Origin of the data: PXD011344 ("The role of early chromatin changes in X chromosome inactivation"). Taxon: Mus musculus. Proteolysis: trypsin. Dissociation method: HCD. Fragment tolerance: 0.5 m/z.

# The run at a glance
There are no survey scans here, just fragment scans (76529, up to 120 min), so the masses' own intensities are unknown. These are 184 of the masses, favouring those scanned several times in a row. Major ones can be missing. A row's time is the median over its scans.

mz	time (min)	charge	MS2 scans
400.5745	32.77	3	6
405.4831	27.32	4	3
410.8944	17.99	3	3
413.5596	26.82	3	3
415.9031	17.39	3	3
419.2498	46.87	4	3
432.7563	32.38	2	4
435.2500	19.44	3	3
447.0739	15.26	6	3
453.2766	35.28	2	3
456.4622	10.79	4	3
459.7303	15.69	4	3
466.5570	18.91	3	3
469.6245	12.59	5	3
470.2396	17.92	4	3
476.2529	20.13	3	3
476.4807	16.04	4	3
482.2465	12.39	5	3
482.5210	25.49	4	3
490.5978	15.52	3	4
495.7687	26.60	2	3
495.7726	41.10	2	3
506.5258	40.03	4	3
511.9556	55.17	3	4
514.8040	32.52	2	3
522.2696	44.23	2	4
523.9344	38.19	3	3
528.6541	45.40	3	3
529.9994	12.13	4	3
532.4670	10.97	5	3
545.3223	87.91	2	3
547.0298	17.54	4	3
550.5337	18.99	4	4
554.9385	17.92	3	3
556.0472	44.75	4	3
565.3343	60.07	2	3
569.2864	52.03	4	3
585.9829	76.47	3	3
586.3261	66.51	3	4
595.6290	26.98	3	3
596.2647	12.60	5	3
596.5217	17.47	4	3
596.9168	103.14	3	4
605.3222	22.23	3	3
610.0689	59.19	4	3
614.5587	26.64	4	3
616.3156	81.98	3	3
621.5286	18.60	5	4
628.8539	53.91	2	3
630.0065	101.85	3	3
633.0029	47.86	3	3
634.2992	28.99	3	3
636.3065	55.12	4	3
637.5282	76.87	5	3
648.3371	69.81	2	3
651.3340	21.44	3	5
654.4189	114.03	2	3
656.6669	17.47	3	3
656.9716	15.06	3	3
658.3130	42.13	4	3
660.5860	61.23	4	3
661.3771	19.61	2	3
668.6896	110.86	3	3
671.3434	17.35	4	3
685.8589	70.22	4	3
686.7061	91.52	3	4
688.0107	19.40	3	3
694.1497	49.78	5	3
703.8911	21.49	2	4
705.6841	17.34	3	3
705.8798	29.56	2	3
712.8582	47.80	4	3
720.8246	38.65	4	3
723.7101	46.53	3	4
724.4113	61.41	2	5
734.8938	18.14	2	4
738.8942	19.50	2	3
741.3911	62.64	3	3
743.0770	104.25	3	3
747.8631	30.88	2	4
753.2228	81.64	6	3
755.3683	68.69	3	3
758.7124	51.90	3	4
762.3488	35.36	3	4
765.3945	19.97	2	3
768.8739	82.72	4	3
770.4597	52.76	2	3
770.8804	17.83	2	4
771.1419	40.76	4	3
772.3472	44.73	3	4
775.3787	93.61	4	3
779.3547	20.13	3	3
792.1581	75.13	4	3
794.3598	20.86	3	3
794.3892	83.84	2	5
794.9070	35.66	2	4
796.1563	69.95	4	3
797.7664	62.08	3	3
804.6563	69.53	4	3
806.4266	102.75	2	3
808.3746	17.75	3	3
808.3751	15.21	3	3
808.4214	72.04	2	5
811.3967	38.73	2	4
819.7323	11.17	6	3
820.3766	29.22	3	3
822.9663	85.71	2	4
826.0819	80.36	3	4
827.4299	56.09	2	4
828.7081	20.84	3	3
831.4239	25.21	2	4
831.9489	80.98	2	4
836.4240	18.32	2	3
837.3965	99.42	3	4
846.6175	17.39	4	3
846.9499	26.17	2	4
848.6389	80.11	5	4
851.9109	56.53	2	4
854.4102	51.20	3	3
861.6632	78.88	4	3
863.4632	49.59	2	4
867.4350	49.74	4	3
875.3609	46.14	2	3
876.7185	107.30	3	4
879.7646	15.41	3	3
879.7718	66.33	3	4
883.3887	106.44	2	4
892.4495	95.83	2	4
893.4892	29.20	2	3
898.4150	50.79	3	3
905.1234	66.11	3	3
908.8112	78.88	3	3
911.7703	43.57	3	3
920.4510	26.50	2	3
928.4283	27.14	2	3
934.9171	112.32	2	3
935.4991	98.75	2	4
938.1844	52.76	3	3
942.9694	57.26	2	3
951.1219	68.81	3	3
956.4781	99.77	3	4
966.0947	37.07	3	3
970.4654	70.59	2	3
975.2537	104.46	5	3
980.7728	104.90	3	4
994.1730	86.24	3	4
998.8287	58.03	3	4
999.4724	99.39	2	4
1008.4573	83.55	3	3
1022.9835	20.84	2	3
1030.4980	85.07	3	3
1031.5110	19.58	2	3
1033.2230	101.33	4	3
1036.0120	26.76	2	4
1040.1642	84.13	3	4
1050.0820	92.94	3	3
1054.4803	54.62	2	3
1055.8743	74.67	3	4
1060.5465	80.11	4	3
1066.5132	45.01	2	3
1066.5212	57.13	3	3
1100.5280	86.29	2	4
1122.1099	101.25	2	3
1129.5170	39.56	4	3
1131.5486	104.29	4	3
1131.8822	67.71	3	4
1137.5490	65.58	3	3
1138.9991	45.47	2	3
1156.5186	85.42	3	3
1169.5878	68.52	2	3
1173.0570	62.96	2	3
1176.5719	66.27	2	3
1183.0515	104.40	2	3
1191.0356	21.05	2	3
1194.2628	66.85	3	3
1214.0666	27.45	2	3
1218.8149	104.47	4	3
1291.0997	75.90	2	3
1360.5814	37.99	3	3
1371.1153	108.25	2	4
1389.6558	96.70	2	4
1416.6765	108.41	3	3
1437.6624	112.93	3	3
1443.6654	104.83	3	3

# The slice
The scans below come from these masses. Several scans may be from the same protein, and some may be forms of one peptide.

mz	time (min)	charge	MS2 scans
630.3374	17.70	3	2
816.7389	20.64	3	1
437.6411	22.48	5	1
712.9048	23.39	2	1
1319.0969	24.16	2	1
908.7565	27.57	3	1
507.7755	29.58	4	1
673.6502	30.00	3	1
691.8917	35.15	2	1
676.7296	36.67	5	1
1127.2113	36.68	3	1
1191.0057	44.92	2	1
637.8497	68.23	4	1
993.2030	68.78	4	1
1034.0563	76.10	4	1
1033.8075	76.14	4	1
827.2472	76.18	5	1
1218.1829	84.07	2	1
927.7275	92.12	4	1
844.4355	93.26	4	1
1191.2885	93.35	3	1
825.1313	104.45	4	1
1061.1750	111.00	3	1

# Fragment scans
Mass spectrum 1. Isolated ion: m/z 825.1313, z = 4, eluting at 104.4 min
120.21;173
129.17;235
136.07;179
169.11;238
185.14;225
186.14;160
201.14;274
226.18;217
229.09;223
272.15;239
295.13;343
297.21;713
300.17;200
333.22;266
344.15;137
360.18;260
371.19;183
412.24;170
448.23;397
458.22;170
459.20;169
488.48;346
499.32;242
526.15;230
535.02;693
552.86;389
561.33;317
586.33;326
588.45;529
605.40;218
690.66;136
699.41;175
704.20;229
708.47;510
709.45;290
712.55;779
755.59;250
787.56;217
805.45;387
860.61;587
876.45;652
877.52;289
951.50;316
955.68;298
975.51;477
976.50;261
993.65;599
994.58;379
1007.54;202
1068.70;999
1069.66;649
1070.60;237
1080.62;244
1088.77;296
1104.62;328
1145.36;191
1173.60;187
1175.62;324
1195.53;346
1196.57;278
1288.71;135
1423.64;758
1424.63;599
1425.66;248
Hits:
- FTEQVEAAVEALSSDPAQPMDENEFIDASR via the M+1 peak (high)
From: Catenin alpha-1 (Ctnna1, P26231)
Assignments:
120.21 imm F
333.22 y3+
360.18 b3-H2O+
448.23 y4+
561.33 y5+
605.40 b5+
708.47 y6+
709.45 y6+ isotope
712.55 y12++
805.45 b7+
860.61 y15++
876.45 b8+
877.52 b8+ isotope
951.50 y8+
975.51 b9+
976.50 b9+ isotope
1080.62 y9+
1104.62 b10+
1173.60 b22++
1175.62 b11+
1195.53 y10+
1196.57 y10+ isotope
1288.71 b12+
1423.64 y12+
1424.63 y12+ isotope

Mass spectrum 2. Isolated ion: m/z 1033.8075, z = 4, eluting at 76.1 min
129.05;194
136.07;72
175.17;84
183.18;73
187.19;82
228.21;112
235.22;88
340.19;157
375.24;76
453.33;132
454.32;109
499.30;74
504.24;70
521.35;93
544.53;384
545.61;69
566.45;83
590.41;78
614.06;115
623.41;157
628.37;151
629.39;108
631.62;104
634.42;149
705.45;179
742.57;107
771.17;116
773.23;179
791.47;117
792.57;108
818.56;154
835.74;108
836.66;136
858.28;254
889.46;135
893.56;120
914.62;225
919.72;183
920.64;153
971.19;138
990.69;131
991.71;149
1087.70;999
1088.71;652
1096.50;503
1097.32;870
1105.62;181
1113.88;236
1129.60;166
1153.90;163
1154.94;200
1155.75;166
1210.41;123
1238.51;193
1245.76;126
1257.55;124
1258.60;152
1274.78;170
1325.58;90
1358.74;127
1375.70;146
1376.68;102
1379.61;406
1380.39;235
Hits:
- QGSFTIDKPSSNIPIELIPHINKQNSSVPTALALTSASR (high)
From: Centrosomal protein of 170 kDa (Cep170, Q6A065)
Assignments:
175.17 y1+
375.24 b7++
521.35 y5+ or b5+
544.53 y11++
634.42 y6+ or b6+
705.45 y7+
818.56 y8+
858.28 b16++
889.46 y9+
971.19 b18++ or y19-NH3++
990.69 y10+
1087.70 y11+
1088.71 y11+ isotope
1096.50 y21++
1238.51 b35+++ or y35+++
1358.74 b13-NH3+
1375.70 b13+
1376.68 b13+ isotope
1379.61 y26++

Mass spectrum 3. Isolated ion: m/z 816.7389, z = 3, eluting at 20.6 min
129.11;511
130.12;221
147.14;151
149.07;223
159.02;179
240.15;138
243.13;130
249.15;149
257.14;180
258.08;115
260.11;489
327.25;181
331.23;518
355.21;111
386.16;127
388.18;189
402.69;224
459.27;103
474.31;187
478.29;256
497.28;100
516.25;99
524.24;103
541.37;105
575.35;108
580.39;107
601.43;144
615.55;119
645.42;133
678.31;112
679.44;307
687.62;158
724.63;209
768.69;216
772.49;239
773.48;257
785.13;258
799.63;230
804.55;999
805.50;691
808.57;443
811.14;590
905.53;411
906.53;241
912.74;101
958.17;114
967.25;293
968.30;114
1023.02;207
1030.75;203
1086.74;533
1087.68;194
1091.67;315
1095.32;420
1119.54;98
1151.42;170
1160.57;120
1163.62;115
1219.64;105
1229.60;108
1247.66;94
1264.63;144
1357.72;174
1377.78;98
Hits:
- MQQQEQKEQAQWTPTKFPSK (very high)
From: Centrosomal protein of 170 kDa (Cep170, Q6A065)
Assignments:
129.11 y1-H2O+
147.14 y1+
159.02 imm W
243.13 b2-NH3+
260.11 b2+
331.23 y3+
388.18 b3+
478.29 y4+
516.25 b4+
615.55 b10++
645.42 b5+ or y16+++
679.44 b11++
772.49 b12++
773.48 b6+ or y19+++
804.55 y7+
811.14 p-H2O+++
905.53 y8+
906.53 y8+ isotope
958.17 y16-H2O++
967.25 y16++
1091.67 y9+
1095.32 y18++
1219.64 y10+
1229.60 b10+
1357.72 b11+

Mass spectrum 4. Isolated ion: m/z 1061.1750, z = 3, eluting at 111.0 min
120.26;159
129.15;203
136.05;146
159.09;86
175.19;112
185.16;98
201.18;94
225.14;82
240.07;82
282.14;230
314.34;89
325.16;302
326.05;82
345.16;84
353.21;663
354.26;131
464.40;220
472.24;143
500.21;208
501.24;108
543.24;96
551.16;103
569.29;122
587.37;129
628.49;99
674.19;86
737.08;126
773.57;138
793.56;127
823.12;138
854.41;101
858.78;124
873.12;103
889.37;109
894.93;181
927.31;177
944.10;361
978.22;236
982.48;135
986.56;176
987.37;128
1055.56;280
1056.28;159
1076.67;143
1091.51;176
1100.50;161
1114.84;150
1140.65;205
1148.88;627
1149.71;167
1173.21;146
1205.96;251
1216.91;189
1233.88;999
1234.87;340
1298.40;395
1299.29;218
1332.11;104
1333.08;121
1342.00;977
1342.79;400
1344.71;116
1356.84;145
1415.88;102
Hits:
- (pyro)-QIGAFSEGINNLTHMLKEDDMFKDFAAR (very high)
From: Liprin-beta-1 (Ppfibp1, Q8C8U0)
Assignments:
159.09 y3++
175.19 y1+
225.14 b2+
282.14 b3+
325.16 a4+
353.21 b4+
354.26 b4+ isotope
464.40 y4+
472.24 a5+
500.21 b5+
569.29 b6-H2O+
587.37 b6+
737.08 y12++
793.56 y13++
854.41 y7+
858.78 y14++
894.93 y23+++
927.31 y15++
944.10 y24+++
978.22 y16++
982.48 b10-H2O+
986.56 y26+++
1055.56 p-H2O+++
1091.51 y18++
1100.50 y9+
1148.88 y19++
1233.88 y21++
1298.40 y22++
1342.00 y23++
1344.71 y11+

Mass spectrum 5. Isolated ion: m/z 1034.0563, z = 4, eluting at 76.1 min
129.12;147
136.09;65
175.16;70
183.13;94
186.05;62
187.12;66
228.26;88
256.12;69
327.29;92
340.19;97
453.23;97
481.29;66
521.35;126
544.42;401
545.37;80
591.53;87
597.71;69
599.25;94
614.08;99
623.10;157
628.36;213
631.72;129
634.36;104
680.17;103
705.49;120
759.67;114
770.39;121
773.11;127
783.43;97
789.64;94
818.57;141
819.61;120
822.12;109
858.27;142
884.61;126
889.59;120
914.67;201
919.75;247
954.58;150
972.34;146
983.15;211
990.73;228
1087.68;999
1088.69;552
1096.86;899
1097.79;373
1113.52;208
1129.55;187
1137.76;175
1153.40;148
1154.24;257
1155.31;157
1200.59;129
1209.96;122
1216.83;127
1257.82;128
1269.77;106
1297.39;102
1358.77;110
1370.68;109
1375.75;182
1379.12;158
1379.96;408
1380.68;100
Hits:
- QGSFTIDKPSSNIPIELIPHINKQNSSVPTALALTSASR via the M+1 peak (moderate)
- QGSFTIDKPSSNIPIELIPHINKQN(deam)SSVPTALALTSASR (very low)
- QGSFTIDKPSSNIPIELIPHIN(deam)KQNSSVPTALALTSASR (very low)
Deamidation and a 13C precursor both add about 1 Da.
From: Centrosomal protein of 170 kDa (Cep170, Q6A065)
Assignments for the leading candidate:
175.16 y1+
186.05 b2+
256.12 b3-NH3+
521.35 y5+ or b5+
544.42 y11++
634.36 y6+ or b6+
705.49 y7+
818.57 y8+
858.27 b16++
889.59 y9+
914.67 b17++
983.15 b27+++
990.73 y10+
1087.68 y11+
1088.69 y11+ isotope
1096.86 y21++
1153.40 y22++
1209.96 y23++
1358.77 b13-NH3+
1375.75 b13+

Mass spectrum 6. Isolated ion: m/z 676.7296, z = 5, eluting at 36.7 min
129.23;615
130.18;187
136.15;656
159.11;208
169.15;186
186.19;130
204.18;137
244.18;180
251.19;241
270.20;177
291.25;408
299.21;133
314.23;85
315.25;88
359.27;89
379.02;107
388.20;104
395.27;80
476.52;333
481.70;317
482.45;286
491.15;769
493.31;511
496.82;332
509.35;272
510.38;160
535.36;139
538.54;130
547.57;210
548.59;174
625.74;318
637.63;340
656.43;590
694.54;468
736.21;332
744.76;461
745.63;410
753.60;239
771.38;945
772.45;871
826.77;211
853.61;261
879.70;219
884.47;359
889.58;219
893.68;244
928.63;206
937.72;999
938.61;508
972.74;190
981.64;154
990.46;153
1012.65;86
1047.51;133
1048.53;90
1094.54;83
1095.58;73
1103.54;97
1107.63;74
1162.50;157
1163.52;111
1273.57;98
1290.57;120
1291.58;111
Hits:
- QGLLDKHGKPTDNTPATWKQDYIDYSDSGK via the M+1 peak (moderate)
- QGLLDKHGKPTDNTPATWKQ(deam)DYIDYSDSGK (very low)
- QGLLDKHGKPTDN(deam)TPATWKQDYIDYSDSGK (very low)
From: H/ACA ribonucleoprotein complex subunit DKC1 (Dkc1, Q9ESX5)
Assignments for the leading candidate:
129.23 y1-H2O+
136.15 imm Y
159.11 imm W
169.15 b2-NH3+
186.19 b2+
204.18 y2+
291.25 y3+
299.21 b3+
388.20 y4-H2O+
395.27 b4-NH3+
493.31 y5+
509.35 b5-H2O+
535.36 b15+++
625.74 y16+++
656.43 y6+
753.60 b14++
771.38 y7+
853.61 y14++
884.47 y8+
928.63 y16-H2O++
937.72 y16++
1047.51 y9+
1048.53 y9+ isotope
1162.50 y10+
1163.52 y10+ isotope
1273.57 y11-NH3+
1290.57 y11+
1291.58 y11+ isotope

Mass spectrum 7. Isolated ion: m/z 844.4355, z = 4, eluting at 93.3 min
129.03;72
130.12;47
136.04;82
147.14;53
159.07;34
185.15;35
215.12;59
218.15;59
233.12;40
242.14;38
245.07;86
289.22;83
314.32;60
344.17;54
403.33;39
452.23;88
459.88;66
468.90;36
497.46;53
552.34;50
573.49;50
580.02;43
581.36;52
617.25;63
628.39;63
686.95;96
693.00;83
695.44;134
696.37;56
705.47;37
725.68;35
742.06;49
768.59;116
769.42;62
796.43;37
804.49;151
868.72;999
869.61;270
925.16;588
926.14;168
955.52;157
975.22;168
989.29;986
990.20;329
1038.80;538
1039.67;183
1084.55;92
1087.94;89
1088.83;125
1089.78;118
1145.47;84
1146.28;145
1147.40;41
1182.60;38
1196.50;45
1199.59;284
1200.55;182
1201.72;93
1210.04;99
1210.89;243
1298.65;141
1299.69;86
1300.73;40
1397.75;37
Hits:
- RGLPQLGTLGAGNHYAEIQVVDEIFNEYAAK via the M+1 peak (high)
From: RNA-splicing ligase RtcB homolog (Rtcb, Q99LF4)
Assignments:
136.04 imm Y
147.14 y1+
218.15 y2+
289.22 y3+
452.23 y4+
468.90 b9++
497.46 b10++
552.34 b5+
581.36 y5+
686.95 b14++
693.00 b20+++
695.44 y6+
696.37 y6+ isotope
705.47 b7-NH3+
768.59 b15++
868.72 b17++
925.16 b18++
955.52 y8+
975.22 b27+++
989.29 b19++
1038.80 b20++
1084.55 y9+
1087.94 b21++
1145.47 b22++
1199.59 y10+
1200.55 y10+ isotope
1210.04 b23++
1298.65 y11+
1299.69 y11+ isotope
1397.75 y12+

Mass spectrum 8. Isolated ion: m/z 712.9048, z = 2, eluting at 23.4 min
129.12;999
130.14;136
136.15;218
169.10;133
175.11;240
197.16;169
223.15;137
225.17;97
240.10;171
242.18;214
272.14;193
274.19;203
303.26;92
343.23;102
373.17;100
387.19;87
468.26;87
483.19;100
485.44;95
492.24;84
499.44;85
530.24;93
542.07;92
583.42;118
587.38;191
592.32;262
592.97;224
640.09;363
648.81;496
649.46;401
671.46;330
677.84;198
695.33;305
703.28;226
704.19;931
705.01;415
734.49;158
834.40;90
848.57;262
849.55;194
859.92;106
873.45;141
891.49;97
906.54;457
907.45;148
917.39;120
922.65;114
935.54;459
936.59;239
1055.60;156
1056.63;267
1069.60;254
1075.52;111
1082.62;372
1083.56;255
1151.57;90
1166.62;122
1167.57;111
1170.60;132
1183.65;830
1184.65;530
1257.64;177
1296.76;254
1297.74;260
Hits:
- KLTFSNFGNLRK (very high)
From: Liprin-beta-1 (Ppfibp1, Q8C8U0)
Assignments:
129.12 y1-H2O+
225.17 b2-NH3+
242.18 b2+
303.26 y2+
343.23 b3+
468.26 y8++
530.24 y4+
542.07 y9++
587.38 y5+
592.32 y10++
640.09 b11++ or y11-H2O++
648.81 y11++
704.19 p-H2O++
734.49 y6+
848.57 y7+
935.54 y8+
936.59 y8+ isotope
1082.62 y9+
1083.56 y9+ isotope
1166.62 y10-NH3+
1167.57 y10-NH3+ isotope
1183.65 y10+
1184.65 y10+ isotope
1296.76 y11+
1297.74 y11+ isotope

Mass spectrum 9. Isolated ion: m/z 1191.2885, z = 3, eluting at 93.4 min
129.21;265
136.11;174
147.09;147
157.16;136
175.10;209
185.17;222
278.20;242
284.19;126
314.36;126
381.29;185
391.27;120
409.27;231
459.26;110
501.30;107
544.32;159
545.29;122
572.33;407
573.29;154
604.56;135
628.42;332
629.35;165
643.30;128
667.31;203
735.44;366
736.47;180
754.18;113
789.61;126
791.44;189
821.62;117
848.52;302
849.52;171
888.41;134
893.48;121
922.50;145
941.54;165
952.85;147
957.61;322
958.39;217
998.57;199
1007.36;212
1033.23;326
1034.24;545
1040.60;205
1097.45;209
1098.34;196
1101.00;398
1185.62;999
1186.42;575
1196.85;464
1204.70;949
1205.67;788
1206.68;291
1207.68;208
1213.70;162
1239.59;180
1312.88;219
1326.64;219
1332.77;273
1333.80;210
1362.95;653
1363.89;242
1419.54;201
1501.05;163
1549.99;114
Hits:
- IASHYYITNDTVQTYNQLLKPTLSEIELFR via the M+1 peak (very low)
- IASHYYITNDTVQ(deam)TYNQLLKPTLSEIELFR (very low)
- IASHYYITN(deam)DTVQTYNQLLKPTLSEIELFR (very low)
- IASHYYITNDTVQTYNQ(deam)LLKPTLSEIELFR (very low)
From: U5 small nuclear ribonucleoprotein 200 kDa helicase (Snrnp200, Q6P4T2), if the peptide is right
Assignments for the leading candidate:
136.11 imm Y
157.16 a2+ or y1-H2O+
175.10 y1+
185.17 b2+
381.29 a4+
391.27 b4-H2O+
409.27 b4+
544.32 a5+
572.33 b5+
573.29 b5+ isotope
735.44 b6+
736.47 b6+ isotope
754.18 b13++
848.52 b7+
849.52 b7+ isotope
893.48 y7+
1007.36 b17++
1033.23 y17++
1097.45 y18++
1101.00 y27+++
1196.85 y20++
1204.70 y10+
1205.67 y10+ isotope
1332.77 y11+
1333.80 y11+ isotope

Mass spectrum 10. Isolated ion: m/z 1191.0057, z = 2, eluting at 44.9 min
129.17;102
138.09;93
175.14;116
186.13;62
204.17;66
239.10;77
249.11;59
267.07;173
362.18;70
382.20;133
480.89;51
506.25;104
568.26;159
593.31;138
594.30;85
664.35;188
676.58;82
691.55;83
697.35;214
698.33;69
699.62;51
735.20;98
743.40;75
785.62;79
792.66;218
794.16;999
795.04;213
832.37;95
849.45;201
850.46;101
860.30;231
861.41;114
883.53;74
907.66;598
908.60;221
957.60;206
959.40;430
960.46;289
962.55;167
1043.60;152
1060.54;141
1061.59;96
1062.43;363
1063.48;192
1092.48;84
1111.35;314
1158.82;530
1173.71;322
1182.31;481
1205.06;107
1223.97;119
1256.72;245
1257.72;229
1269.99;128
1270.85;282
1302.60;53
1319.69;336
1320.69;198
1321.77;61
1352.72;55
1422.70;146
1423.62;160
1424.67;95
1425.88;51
Hits:
- HEDGEEYVCPMELGQASGSSQK (very high)
From: Liprin-beta-1 (Ppfibp1, Q8C8U0)
Assignments:
129.17 y1-H2O+
239.10 a2+
249.11 b2-H2O+
267.07 b2+
362.18 y3+
382.20 b3+
506.25 y5+
568.26 b5+
593.31 y6+
664.35 y7+
697.35 b6+
698.33 b6+ isotope
832.37 a7+
849.45 y9+
850.46 y9+ isotope
860.30 b7+
861.41 b7+ isotope
907.66 y17++
959.40 b8+
960.46 b8+ isotope
962.55 y10+
1062.43 b9+
1063.48 b9+ isotope
1182.31 p-H2O++
1302.60 y13-NH3+
1319.69 y13+
1320.69 y13+ isotope
1422.70 y14+
1423.62 y14+ isotope

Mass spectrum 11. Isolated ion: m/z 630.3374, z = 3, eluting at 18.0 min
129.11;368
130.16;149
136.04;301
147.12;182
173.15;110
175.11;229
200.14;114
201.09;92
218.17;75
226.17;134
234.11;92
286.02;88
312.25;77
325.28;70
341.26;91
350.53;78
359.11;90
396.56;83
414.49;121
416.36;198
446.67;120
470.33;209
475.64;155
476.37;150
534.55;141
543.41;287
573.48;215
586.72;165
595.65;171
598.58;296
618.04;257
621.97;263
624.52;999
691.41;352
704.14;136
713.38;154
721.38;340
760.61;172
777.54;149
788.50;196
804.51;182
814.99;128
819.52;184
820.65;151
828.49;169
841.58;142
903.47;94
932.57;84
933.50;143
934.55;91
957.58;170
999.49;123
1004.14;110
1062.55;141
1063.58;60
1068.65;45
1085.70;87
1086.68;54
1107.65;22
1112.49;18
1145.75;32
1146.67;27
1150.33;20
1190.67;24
Hits:
- KRLAETQEEISAEVSAK (very high)
From: Putative RNA-binding protein Luc7-like 1 (Luc7l, Q9CYI4)
Assignments:
129.11 y1-H2O+
147.12 y1+
200.14 y2-H2O+ or b3++
218.17 y2+
350.53 b6++
414.49 b7++
534.55 b9-H2O++
543.41 b9++
598.58 b5+
624.52 p-H2O+++
691.41 y7+
804.51 y8+
933.50 y9+
934.55 y9+ isotope
1062.55 y10+
1063.58 y10+ isotope
1068.65 b9-NH3+
1085.70 b9+
1086.68 b9+ isotope
1190.67 y11+

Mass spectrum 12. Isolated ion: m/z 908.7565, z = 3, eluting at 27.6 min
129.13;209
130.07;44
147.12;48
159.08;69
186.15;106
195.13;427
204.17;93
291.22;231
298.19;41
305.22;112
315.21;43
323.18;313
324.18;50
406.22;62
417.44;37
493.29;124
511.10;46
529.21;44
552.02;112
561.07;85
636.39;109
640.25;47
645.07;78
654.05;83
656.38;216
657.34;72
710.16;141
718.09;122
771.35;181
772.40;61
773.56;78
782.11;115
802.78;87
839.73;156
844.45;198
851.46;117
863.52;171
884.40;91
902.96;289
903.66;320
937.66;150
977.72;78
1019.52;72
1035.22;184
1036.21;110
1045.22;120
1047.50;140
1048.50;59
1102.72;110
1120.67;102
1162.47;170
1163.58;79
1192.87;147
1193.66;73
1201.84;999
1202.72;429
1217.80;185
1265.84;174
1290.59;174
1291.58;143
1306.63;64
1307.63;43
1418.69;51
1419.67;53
Hits:
- HGKPTDNTPATWKQDYIDYSDSGK (very high)
From: H/ACA ribonucleoprotein complex subunit DKC1 (Dkc1, Q9ESX5)
Assignments:
129.13 y1-H2O+
147.12 y1+
159.08 imm W
186.15 y2-H2O+
195.13 b2+
204.17 y2+
291.22 y3+
305.22 b3-H2O+
323.18 b3+
406.22 y4+
493.29 y5+
561.07 b11++
636.39 b6+
645.07 b12-H2O++
654.05 b12++
656.38 y6+
657.34 y6+ isotope
710.16 y12++
718.09 b13++
771.35 y7+
772.40 y7+ isotope
782.11 b14++
802.78 y13++
839.73 b15++
844.45 y14-H2O++ or y22+++
851.46 b8+
884.40 y8+
902.96 p-H2O+++
937.66 y16++
977.72 b17++
1019.52 b10+
1035.22 b18++
1045.22 y18++
1047.50 y9+
1048.50 y9+ isotope
1102.72 y19++
1120.67 b11+
1162.47 y10+
1163.58 y10+ isotope
1201.84 y21++
1217.80 b21++
1265.84 y22++
1290.59 y11+
1291.58 y11+ isotope
1306.63 b12+
1307.63 b12+ isotope
1418.69 y12+
1419.67 y12+ isotope

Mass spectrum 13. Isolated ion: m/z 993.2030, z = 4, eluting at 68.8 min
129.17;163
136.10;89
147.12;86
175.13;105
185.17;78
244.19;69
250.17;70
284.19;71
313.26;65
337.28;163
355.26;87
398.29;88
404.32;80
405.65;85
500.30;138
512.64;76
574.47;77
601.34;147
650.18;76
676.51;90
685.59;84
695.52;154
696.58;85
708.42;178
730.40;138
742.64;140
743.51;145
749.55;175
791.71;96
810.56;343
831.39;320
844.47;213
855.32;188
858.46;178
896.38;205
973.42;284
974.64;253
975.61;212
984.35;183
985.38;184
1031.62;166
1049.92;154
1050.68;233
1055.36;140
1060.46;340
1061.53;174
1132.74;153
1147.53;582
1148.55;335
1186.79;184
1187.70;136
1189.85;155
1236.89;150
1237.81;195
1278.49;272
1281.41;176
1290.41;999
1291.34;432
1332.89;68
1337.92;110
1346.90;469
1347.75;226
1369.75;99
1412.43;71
Hits:
- IRQPSIDLTDDDQTSSVPHSAISDIMSSDQETYSCK (very high)
From: Centrosomal protein of 170 kDa (Cep170, Q6A065)
Assignments:
129.17 y1-H2O+
136.10 imm Y
147.12 y1+
250.17 y2+
337.28 y3+
398.29 b3+
500.30 y4+
512.64 b9++
574.47 y10++
601.34 y5+
685.59 b12++
695.52 b6+
696.58 b6+ isotope
730.40 y6+
749.55 b13++
791.71 y22+++
810.56 b7+
858.46 y7+
973.42 y8+
985.38 b18++
1049.92 y19++
1060.46 y9+
1061.53 y9+ isotope
1132.74 b21++
1147.53 y10+
1148.55 y10+ isotope
1186.79 y22++
1278.49 y11+
1290.41 b24++
1337.92 b25-H2O++
1346.90 b25++
1369.75 b12+
1412.43 b26++

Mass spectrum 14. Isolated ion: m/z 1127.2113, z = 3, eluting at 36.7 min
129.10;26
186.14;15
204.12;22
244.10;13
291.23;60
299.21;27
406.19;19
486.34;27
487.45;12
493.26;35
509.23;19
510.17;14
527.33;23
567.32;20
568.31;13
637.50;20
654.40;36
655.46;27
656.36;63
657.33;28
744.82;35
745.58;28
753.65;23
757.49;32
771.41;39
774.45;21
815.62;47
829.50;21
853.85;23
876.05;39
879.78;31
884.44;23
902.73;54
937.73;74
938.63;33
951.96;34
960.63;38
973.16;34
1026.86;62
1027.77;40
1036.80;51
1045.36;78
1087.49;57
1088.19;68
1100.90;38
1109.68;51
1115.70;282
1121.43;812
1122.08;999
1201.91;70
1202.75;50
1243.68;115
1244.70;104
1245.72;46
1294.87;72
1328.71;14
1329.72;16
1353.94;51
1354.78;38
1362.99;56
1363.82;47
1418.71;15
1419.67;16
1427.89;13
Against scan 12, this peptide measures about 655.36 Da heavier. Recurring here: that scan's y2+, y3+, y4+, y5+, y6+, y7+ and y8+. Moved by the same mass, divided by the ion's charge: that scan's b14++ to 1109.68 (b20++ here).
Hits:
- QGLLDKHGKPTDNTPATWKQ(deam)DYIDYSDSGK (moderate)
- QGLLDKHGKPTDN(deam)TPATWKQDYIDYSDSGK (very low)
- QGLLDKHGKPTDNTPATWKQDYIDYSDSGK via the M+1 peak (very low)
From: H/ACA ribonucleoprotein complex subunit DKC1 (Dkc1, Q9ESX5)
Assignments for the leading candidate:
129.10 y1-H2O+
204.12 y2+
291.23 y3+
299.21 b3+
406.19 y4+
493.26 y5+
527.33 b5+
656.36 y6+
657.33 y6+ isotope
771.41 y7+
774.45 b7-H2O+
853.85 y14++
884.44 y8+
1109.68 b20++
1121.43 p-H2O+++
1294.87 y23++
1419.67 y12+

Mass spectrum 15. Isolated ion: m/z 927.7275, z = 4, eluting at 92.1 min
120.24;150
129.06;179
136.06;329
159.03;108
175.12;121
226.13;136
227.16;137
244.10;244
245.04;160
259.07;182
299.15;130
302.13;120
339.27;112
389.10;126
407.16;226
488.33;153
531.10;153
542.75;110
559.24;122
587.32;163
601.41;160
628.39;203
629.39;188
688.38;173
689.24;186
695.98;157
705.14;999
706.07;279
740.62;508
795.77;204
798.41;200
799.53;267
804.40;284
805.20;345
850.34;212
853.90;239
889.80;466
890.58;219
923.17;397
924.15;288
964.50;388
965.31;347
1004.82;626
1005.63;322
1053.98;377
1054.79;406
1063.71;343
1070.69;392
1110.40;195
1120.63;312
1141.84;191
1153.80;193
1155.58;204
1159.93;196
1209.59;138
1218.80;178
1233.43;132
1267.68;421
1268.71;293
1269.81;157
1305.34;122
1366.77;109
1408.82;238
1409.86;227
Hits:
- QDYIDYSDSGKNTLVTEAVQAPQLAAEAVNVIKR via the M+1 peak (high)
From: H/ACA ribonucleoprotein complex subunit DKC1 (Dkc1, Q9ESX5)
Assignments:
136.06 imm Y
175.12 y1+
226.13 b2-H2O+
227.16 b2-NH3+
244.10 b2+
389.10 b3-H2O+
407.16 b3+
705.14 y13++
740.62 y14++
798.41 b6+
799.53 y7+
804.40 y15++
850.34 b15++
889.80 y17++
923.17 p-H2O++++
1004.82 y19++
1053.98 y20++
1063.71 y30+++
1070.69 y10+
1155.58 y32+++
1408.82 y13+
1409.86 y13+ isotope

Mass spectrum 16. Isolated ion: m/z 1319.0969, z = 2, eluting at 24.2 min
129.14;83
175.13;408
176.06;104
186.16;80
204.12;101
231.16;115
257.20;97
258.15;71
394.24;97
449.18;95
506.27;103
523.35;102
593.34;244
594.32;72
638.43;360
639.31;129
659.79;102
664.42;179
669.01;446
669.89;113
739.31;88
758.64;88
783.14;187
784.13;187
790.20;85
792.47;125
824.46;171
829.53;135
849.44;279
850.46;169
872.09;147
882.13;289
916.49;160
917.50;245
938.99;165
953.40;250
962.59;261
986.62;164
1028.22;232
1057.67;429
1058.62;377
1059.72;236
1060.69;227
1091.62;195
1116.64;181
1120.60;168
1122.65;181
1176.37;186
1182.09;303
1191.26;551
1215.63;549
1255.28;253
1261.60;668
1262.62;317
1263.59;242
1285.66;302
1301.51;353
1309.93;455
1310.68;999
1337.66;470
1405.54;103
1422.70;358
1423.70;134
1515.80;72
Relative to scan 10, the neutral mass is about 256.18 Da heavier. Recurring here: that scan's y5+, y6+, y7+, y9+, y10+ and y14+. Moved by the same mass: scan 10's b2+ to 523.35 (b4+ here), b3+ to 638.43 (b5+ here), b5+ to 824.46 (b7+ here), b6+ to 953.40 (b8+ here), b7+ to 1116.64 (b9+ here).
Hits:
- KKHEDGEEYVCPMELGQASGSSQK (very high)
From: Liprin-beta-1 (Ppfibp1, Q8C8U0)
Assignments:
129.14 y1-H2O+
257.20 b2+ or y2-H2O+
394.24 b3+
449.18 y4+
506.27 y5+
523.35 b4+
593.34 y6+
594.32 y6+ isotope
638.43 b5+
639.31 b5+ isotope
664.42 y7+
792.47 y8+
824.46 b7+
849.44 y9+
850.46 y9+ isotope
953.40 b8+
962.59 y10+
1091.62 y11+
1116.64 b9+
1122.65 y21++
1182.09 b22++ or y22-H2O++
1191.26 y22++
1215.63 b10+
1255.28 y23++
1301.51 b11-NH3+
1309.93 p-H2O++
1422.70 y14+
1423.70 y14+ isotope

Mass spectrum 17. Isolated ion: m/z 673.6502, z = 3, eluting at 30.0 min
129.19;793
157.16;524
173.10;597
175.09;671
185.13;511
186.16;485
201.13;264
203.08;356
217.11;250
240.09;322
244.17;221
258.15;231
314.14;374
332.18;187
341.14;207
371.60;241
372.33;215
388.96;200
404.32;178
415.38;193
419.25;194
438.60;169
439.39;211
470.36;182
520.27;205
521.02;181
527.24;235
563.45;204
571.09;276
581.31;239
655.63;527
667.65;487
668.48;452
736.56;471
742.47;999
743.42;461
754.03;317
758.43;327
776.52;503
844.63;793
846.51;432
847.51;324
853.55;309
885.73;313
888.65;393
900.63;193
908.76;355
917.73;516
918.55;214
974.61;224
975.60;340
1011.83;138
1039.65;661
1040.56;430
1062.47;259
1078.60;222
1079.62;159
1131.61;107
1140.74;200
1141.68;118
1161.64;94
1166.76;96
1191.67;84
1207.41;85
Hits:
- DSESESDETPTVPQLKEK (high)
From: H/ACA ribonucleoprotein complex subunit DKC1 (Dkc1, Q9ESX5)
Assignments:
129.19 y1-H2O+
175.09 a2+
203.08 b2+
258.15 y2-H2O+
314.14 b3-H2O+
332.18 b3+
404.32 y3+
419.25 b4+
520.27 y9++ or a5+
563.45 y15+++
571.09 y10++
667.65 p-H2O+++
736.56 y13++
742.47 y6+
743.42 y6+ isotope
844.63 y15++
908.76 y16++
1039.65 y9+
1040.56 y9+ isotope
1140.74 y10+
1141.68 y10+ isotope

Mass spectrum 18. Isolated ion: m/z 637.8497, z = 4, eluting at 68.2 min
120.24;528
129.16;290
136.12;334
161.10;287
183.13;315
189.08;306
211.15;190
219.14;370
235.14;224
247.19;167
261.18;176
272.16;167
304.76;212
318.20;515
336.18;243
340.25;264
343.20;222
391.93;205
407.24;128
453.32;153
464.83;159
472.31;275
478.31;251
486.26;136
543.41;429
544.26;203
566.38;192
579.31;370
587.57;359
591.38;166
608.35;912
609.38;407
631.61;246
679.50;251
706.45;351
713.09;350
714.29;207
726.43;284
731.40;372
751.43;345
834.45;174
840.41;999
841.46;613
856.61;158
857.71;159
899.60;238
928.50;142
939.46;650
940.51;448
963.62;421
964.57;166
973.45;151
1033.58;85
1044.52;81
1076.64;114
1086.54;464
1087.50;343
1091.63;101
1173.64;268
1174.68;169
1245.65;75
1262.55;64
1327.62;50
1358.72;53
Hits:
- QGSFTIDKPSSNIPIELIPHINK (high)
From: Centrosomal protein of 170 kDa (Cep170, Q6A065)
Assignments:
120.24 imm F
129.16 y1-H2O+
261.18 y2+
304.76 y5++
587.57 y10++
591.38 y5-NH3+
608.35 y5+
609.38 y5+ isotope
631.61 b12++
679.50 b13-H2O++
731.40 b7-H2O+
834.45 y7+
963.62 y8+
964.57 y8+ isotope
1033.58 a10+
1044.52 b10-NH3+
1076.64 y9+
1173.64 y10+
1174.68 y10+ isotope
1245.65 b12-NH3+
1262.55 b12+
1358.72 b13-NH3+

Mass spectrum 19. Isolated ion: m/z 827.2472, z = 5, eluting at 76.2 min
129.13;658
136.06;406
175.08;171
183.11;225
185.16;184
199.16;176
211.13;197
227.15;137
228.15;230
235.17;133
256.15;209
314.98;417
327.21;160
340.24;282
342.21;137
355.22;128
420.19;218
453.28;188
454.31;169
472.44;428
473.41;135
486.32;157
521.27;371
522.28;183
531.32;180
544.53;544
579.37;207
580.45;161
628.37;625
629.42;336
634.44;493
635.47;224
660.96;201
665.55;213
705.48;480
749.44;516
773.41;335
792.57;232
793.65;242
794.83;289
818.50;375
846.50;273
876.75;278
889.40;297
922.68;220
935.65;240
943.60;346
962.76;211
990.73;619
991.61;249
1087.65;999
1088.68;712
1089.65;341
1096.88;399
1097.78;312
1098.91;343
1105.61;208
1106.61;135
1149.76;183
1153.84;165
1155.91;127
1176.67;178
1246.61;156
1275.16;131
The same neutral mass as scan 2, at another charge and at about the same time. Recurring here: that scan's y1+, y7+, y8+, y10+, y11+, y11++ and y21++.
Hits:
- QGSFTIDKPSSNIPIELIPHINKQNSSVPTALALTSASR (high)
From: Centrosomal protein of 170 kDa (Cep170, Q6A065)
Assignments:
175.08 y1+
256.15 b3-NH3+
420.19 y4+ or b4+
521.27 b5+ or y5+
531.32 b10++
544.53 y11++
634.44 y6+
635.47 y6+ isotope
705.48 y7+
749.44 b7+
793.65 b15++
818.50 y8+
990.73 y10+
991.61 y10+ isotope
1087.65 y11+
1088.68 y11+ isotope
1096.88 y21++

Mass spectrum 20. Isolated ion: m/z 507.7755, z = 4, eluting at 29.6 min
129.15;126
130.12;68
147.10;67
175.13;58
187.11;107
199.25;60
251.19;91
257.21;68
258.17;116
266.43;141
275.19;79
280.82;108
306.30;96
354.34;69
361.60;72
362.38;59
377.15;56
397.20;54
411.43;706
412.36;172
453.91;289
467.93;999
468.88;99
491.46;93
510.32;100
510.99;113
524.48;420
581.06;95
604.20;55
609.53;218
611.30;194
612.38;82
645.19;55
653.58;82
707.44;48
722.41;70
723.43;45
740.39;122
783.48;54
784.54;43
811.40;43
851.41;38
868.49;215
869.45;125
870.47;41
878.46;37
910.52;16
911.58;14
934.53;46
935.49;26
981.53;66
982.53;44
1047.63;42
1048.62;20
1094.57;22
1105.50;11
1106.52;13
Hits:
- HLATHFNLLIGAEAQHQK (very high)
From: Liprin-beta-1 (Ppfibp1, Q8C8U0)
Assignments:
129.15 y1-H2O+
147.10 y1+
251.19 b2+
257.21 y2-H2O+
258.17 y2-NH3+
275.19 y2+
280.82 b5++
306.30 y5++
354.34 b6++
411.43 b7++
467.93 b8++
491.46 y9++
524.48 b9++
581.06 b10++
609.53 b11++
611.30 y5+
612.38 y5+ isotope
707.44 b6+
722.41 y6-H2O+
740.39 y6+
811.40 y7+
851.41 y8-NH3+
868.49 y8+
869.45 y8+ isotope
934.53 b8+
935.49 b8+ isotope
981.53 y9+
982.53 y9+ isotope
1047.63 b9+
1048.62 b9+ isotope
1094.57 y10+

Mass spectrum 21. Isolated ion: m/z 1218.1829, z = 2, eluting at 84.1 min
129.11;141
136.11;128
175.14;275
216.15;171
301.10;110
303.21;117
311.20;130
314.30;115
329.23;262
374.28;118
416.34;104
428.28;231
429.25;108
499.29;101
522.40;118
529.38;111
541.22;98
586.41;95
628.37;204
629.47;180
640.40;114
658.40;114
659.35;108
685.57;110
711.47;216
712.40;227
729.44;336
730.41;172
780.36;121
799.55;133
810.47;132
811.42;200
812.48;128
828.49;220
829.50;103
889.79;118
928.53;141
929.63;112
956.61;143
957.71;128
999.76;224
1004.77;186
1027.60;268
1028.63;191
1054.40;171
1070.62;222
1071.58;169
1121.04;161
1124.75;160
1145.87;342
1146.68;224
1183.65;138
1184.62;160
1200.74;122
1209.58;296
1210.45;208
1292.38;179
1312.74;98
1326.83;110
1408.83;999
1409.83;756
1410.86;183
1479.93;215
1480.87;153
Hits:
- NTLVTEAVQAPQLAAEAVNVIKR (very high)
From: H/ACA ribonucleoprotein complex subunit DKC1 (Dkc1, Q9ESX5)
Assignments:
175.14 y1+
216.15 b2+
303.21 y2+
311.20 b3-H2O+
329.23 b3+
416.34 y3+
428.28 b4+
529.38 b5+
629.47 y5+
640.40 b6-H2O+
658.40 b6+
711.47 y6-NH3+ or b7-H2O+
712.40 b7-NH3+
729.44 b7+
730.41 b7+ isotope
799.55 y7+
810.47 b8-H2O+
811.42 b8-NH3+
812.48 b8-NH3+ isotope
828.49 b8+
829.50 b8+ isotope
889.79 y17++
928.53 y8+ or a9+
956.61 b9+
999.76 y9+
1004.77 y19++
1027.60 b10+
1028.63 b10+ isotope
1054.40 y20++
1070.62 y10+
1071.58 y10+ isotope
1124.75 b11+
1183.65 y11+
1408.83 y13+
1409.83 y13+ isotope
1479.93 y14+
1480.87 y14+ isotope

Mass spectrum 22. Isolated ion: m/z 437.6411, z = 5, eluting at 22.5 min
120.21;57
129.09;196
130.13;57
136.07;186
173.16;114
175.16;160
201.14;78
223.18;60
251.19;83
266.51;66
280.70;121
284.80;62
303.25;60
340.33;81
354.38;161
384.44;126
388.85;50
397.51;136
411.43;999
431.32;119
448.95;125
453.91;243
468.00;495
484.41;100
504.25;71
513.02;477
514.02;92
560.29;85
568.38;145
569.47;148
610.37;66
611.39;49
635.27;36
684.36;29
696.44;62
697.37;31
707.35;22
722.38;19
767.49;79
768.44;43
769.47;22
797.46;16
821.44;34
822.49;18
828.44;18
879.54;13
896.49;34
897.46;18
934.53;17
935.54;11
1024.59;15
Relative to scan 20, this peptide measures about 156.10 Da heavier. The peaks in common include that scan's b2+, b5++, b6+, b6++, b7++, b8+ and b8++. Shifted by that mass, divided by the ion's charge: that scan's y1+ to 303.25 (y2+ here), y2+ to 431.32 (y3+ here), y5+ to 767.49 (y6+ here), y5++ to 384.44 (y6++ here), y6+ to 896.49 (y7+ here).
Hits:
- HLATHFNLLIGAEAQHQKR (very high)
From: Liprin-beta-1 (Ppfibp1, Q8C8U0)
Assignments:
120.21 imm F
175.16 y1+
223.18 a2+
251.19 b2+
280.70 b5++
284.80 y4++
303.25 y2+
354.38 b6++
384.44 y6++
411.43 b7++
431.32 y3+
448.95 y7++
468.00 b8++
484.41 y8++
513.02 y9++
560.29 b5+
568.38 y4+
569.47 y10++
696.44 y5+
697.37 y5+ isotope
707.35 b6+
767.49 y6+
768.44 y6+ isotope
821.44 b7+
822.49 b7+ isotope
896.49 y7+
897.46 y7+ isotope
934.53 b8+
935.54 b8+ isotope
1024.59 y9+

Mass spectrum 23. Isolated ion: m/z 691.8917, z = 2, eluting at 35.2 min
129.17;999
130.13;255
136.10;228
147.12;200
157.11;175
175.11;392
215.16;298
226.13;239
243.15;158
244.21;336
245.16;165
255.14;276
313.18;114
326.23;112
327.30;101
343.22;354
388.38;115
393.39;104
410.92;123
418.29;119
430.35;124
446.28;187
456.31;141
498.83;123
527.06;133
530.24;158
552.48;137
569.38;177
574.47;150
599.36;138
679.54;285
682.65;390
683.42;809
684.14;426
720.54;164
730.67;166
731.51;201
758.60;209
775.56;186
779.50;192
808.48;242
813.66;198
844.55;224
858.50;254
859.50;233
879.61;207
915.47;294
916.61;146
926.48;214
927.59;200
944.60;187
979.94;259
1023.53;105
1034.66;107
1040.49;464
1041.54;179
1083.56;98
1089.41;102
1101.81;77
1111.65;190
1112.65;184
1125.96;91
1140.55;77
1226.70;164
Hits:
- RGLELLAASEAPR (very high)
From: Active regulator of SIRT1 (Rps19bp1, Q8C6B9)
Assignments:
129.17 a1+
157.11 y1-H2O+
175.11 y1+
255.14 y2-NH3+
326.23 y3-NH3+
343.22 y3+
456.31 b4+
569.38 b5+
1023.53 b10-NH3+
1040.49 b10+
1041.54 b10+ isotope
1111.65 b11+
1226.70 y12+

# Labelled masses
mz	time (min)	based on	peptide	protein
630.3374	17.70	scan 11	KRLAETQEEISAEVSAK	Luc7l
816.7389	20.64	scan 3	MQQQEQKEQAQWTPTKFPSK	Cep170
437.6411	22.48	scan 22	HLATHFNLLIGAEAQHQKR	Ppfibp1
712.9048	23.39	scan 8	KLTFSNFGNLRK	Ppfibp1
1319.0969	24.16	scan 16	KKHEDGEEYVCPMELGQASGSSQK	Ppfibp1
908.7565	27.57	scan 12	HGKPTDNTPATWKQDYIDYSDSGK	Dkc1
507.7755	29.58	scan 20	HLATHFNLLIGAEAQHQK	Ppfibp1
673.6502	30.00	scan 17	DSESESDETPTVPQLKEK	Dkc1
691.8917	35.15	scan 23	RGLELLAASEAPR	Rps19bp1
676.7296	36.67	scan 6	QGLLDKHGKPTDNTPATWKQDYIDYSDSGK via the M+1 peak (modification uncertain)	Dkc1
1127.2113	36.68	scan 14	QGLLDKHGKPTDNTPATWKQ(deam)DYIDYSDSGK (modification uncertain)	Dkc1
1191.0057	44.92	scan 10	HEDGEEYVCPMELGQASGSSQK	Ppfibp1
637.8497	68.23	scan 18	QGSFTIDKPSSNIPIELIPHINK	Cep170
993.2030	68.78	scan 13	IRQPSIDLTDDDQTSSVPHSAISDIMSSDQETYSCK	Cep170
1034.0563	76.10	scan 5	QGSFTIDKPSSNIPIELIPHINKQNSSVPTALALTSASR via the M+1 peak (uncertain)	Cep170
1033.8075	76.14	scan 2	QGSFTIDKPSSNIPIELIPHINKQNSSVPTALALTSASR	Cep170
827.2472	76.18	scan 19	QGSFTIDKPSSNIPIELIPHINKQNSSVPTALALTSASR	Cep170
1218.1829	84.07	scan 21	NTLVTEAVQAPQLAAEAVNVIKR	Dkc1
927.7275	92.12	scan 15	QDYIDYSDSGKNTLVTEAVQAPQLAAEAVNVIKR via the M+1 peak	Dkc1
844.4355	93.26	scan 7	RGLPQLGTLGAGNHYAEIQVVDEIFNEYAAK via the M+1 peak	Rtcb
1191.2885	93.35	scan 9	IASHYYITNDTVQTYNQLLKPTLSEIELFR via the M+1 peak (only a guess)	Snrnp200, if the peptide is right
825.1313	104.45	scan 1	FTEQVEAAVEALSSDPAQPMDENEFIDASR via the M+1 peak	Ctnna1
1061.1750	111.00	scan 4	(pyro)-QIGAFSEGINNLTHMLKEDDMFKDFAAR	Ppfibp1

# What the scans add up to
- Scans 2, 3, 5, 13, 18 and 19: 4 peptides of Centrosomal protein of 170 kDa (Cep170, Q6A065). These scans cover residues 740-759, 827-865 and 1004-1039 of its 1588 residues.
- Scans 4, 8, 10, 16, 20 and 22: 6 peptides of Liprin-beta-1 (Ppfibp1, Q8C8U0). These scans cover residues 824-842, 863-898 and 929-956 of its 969 residues.
- Scans 6, 12, 14, 15, 17 and 21: 5 peptides of H/ACA ribonucleoprotein complex subunit DKC1 (Dkc1, Q9ESX5). These scans cover residues 395-447 and 450-467 of its 509 residues.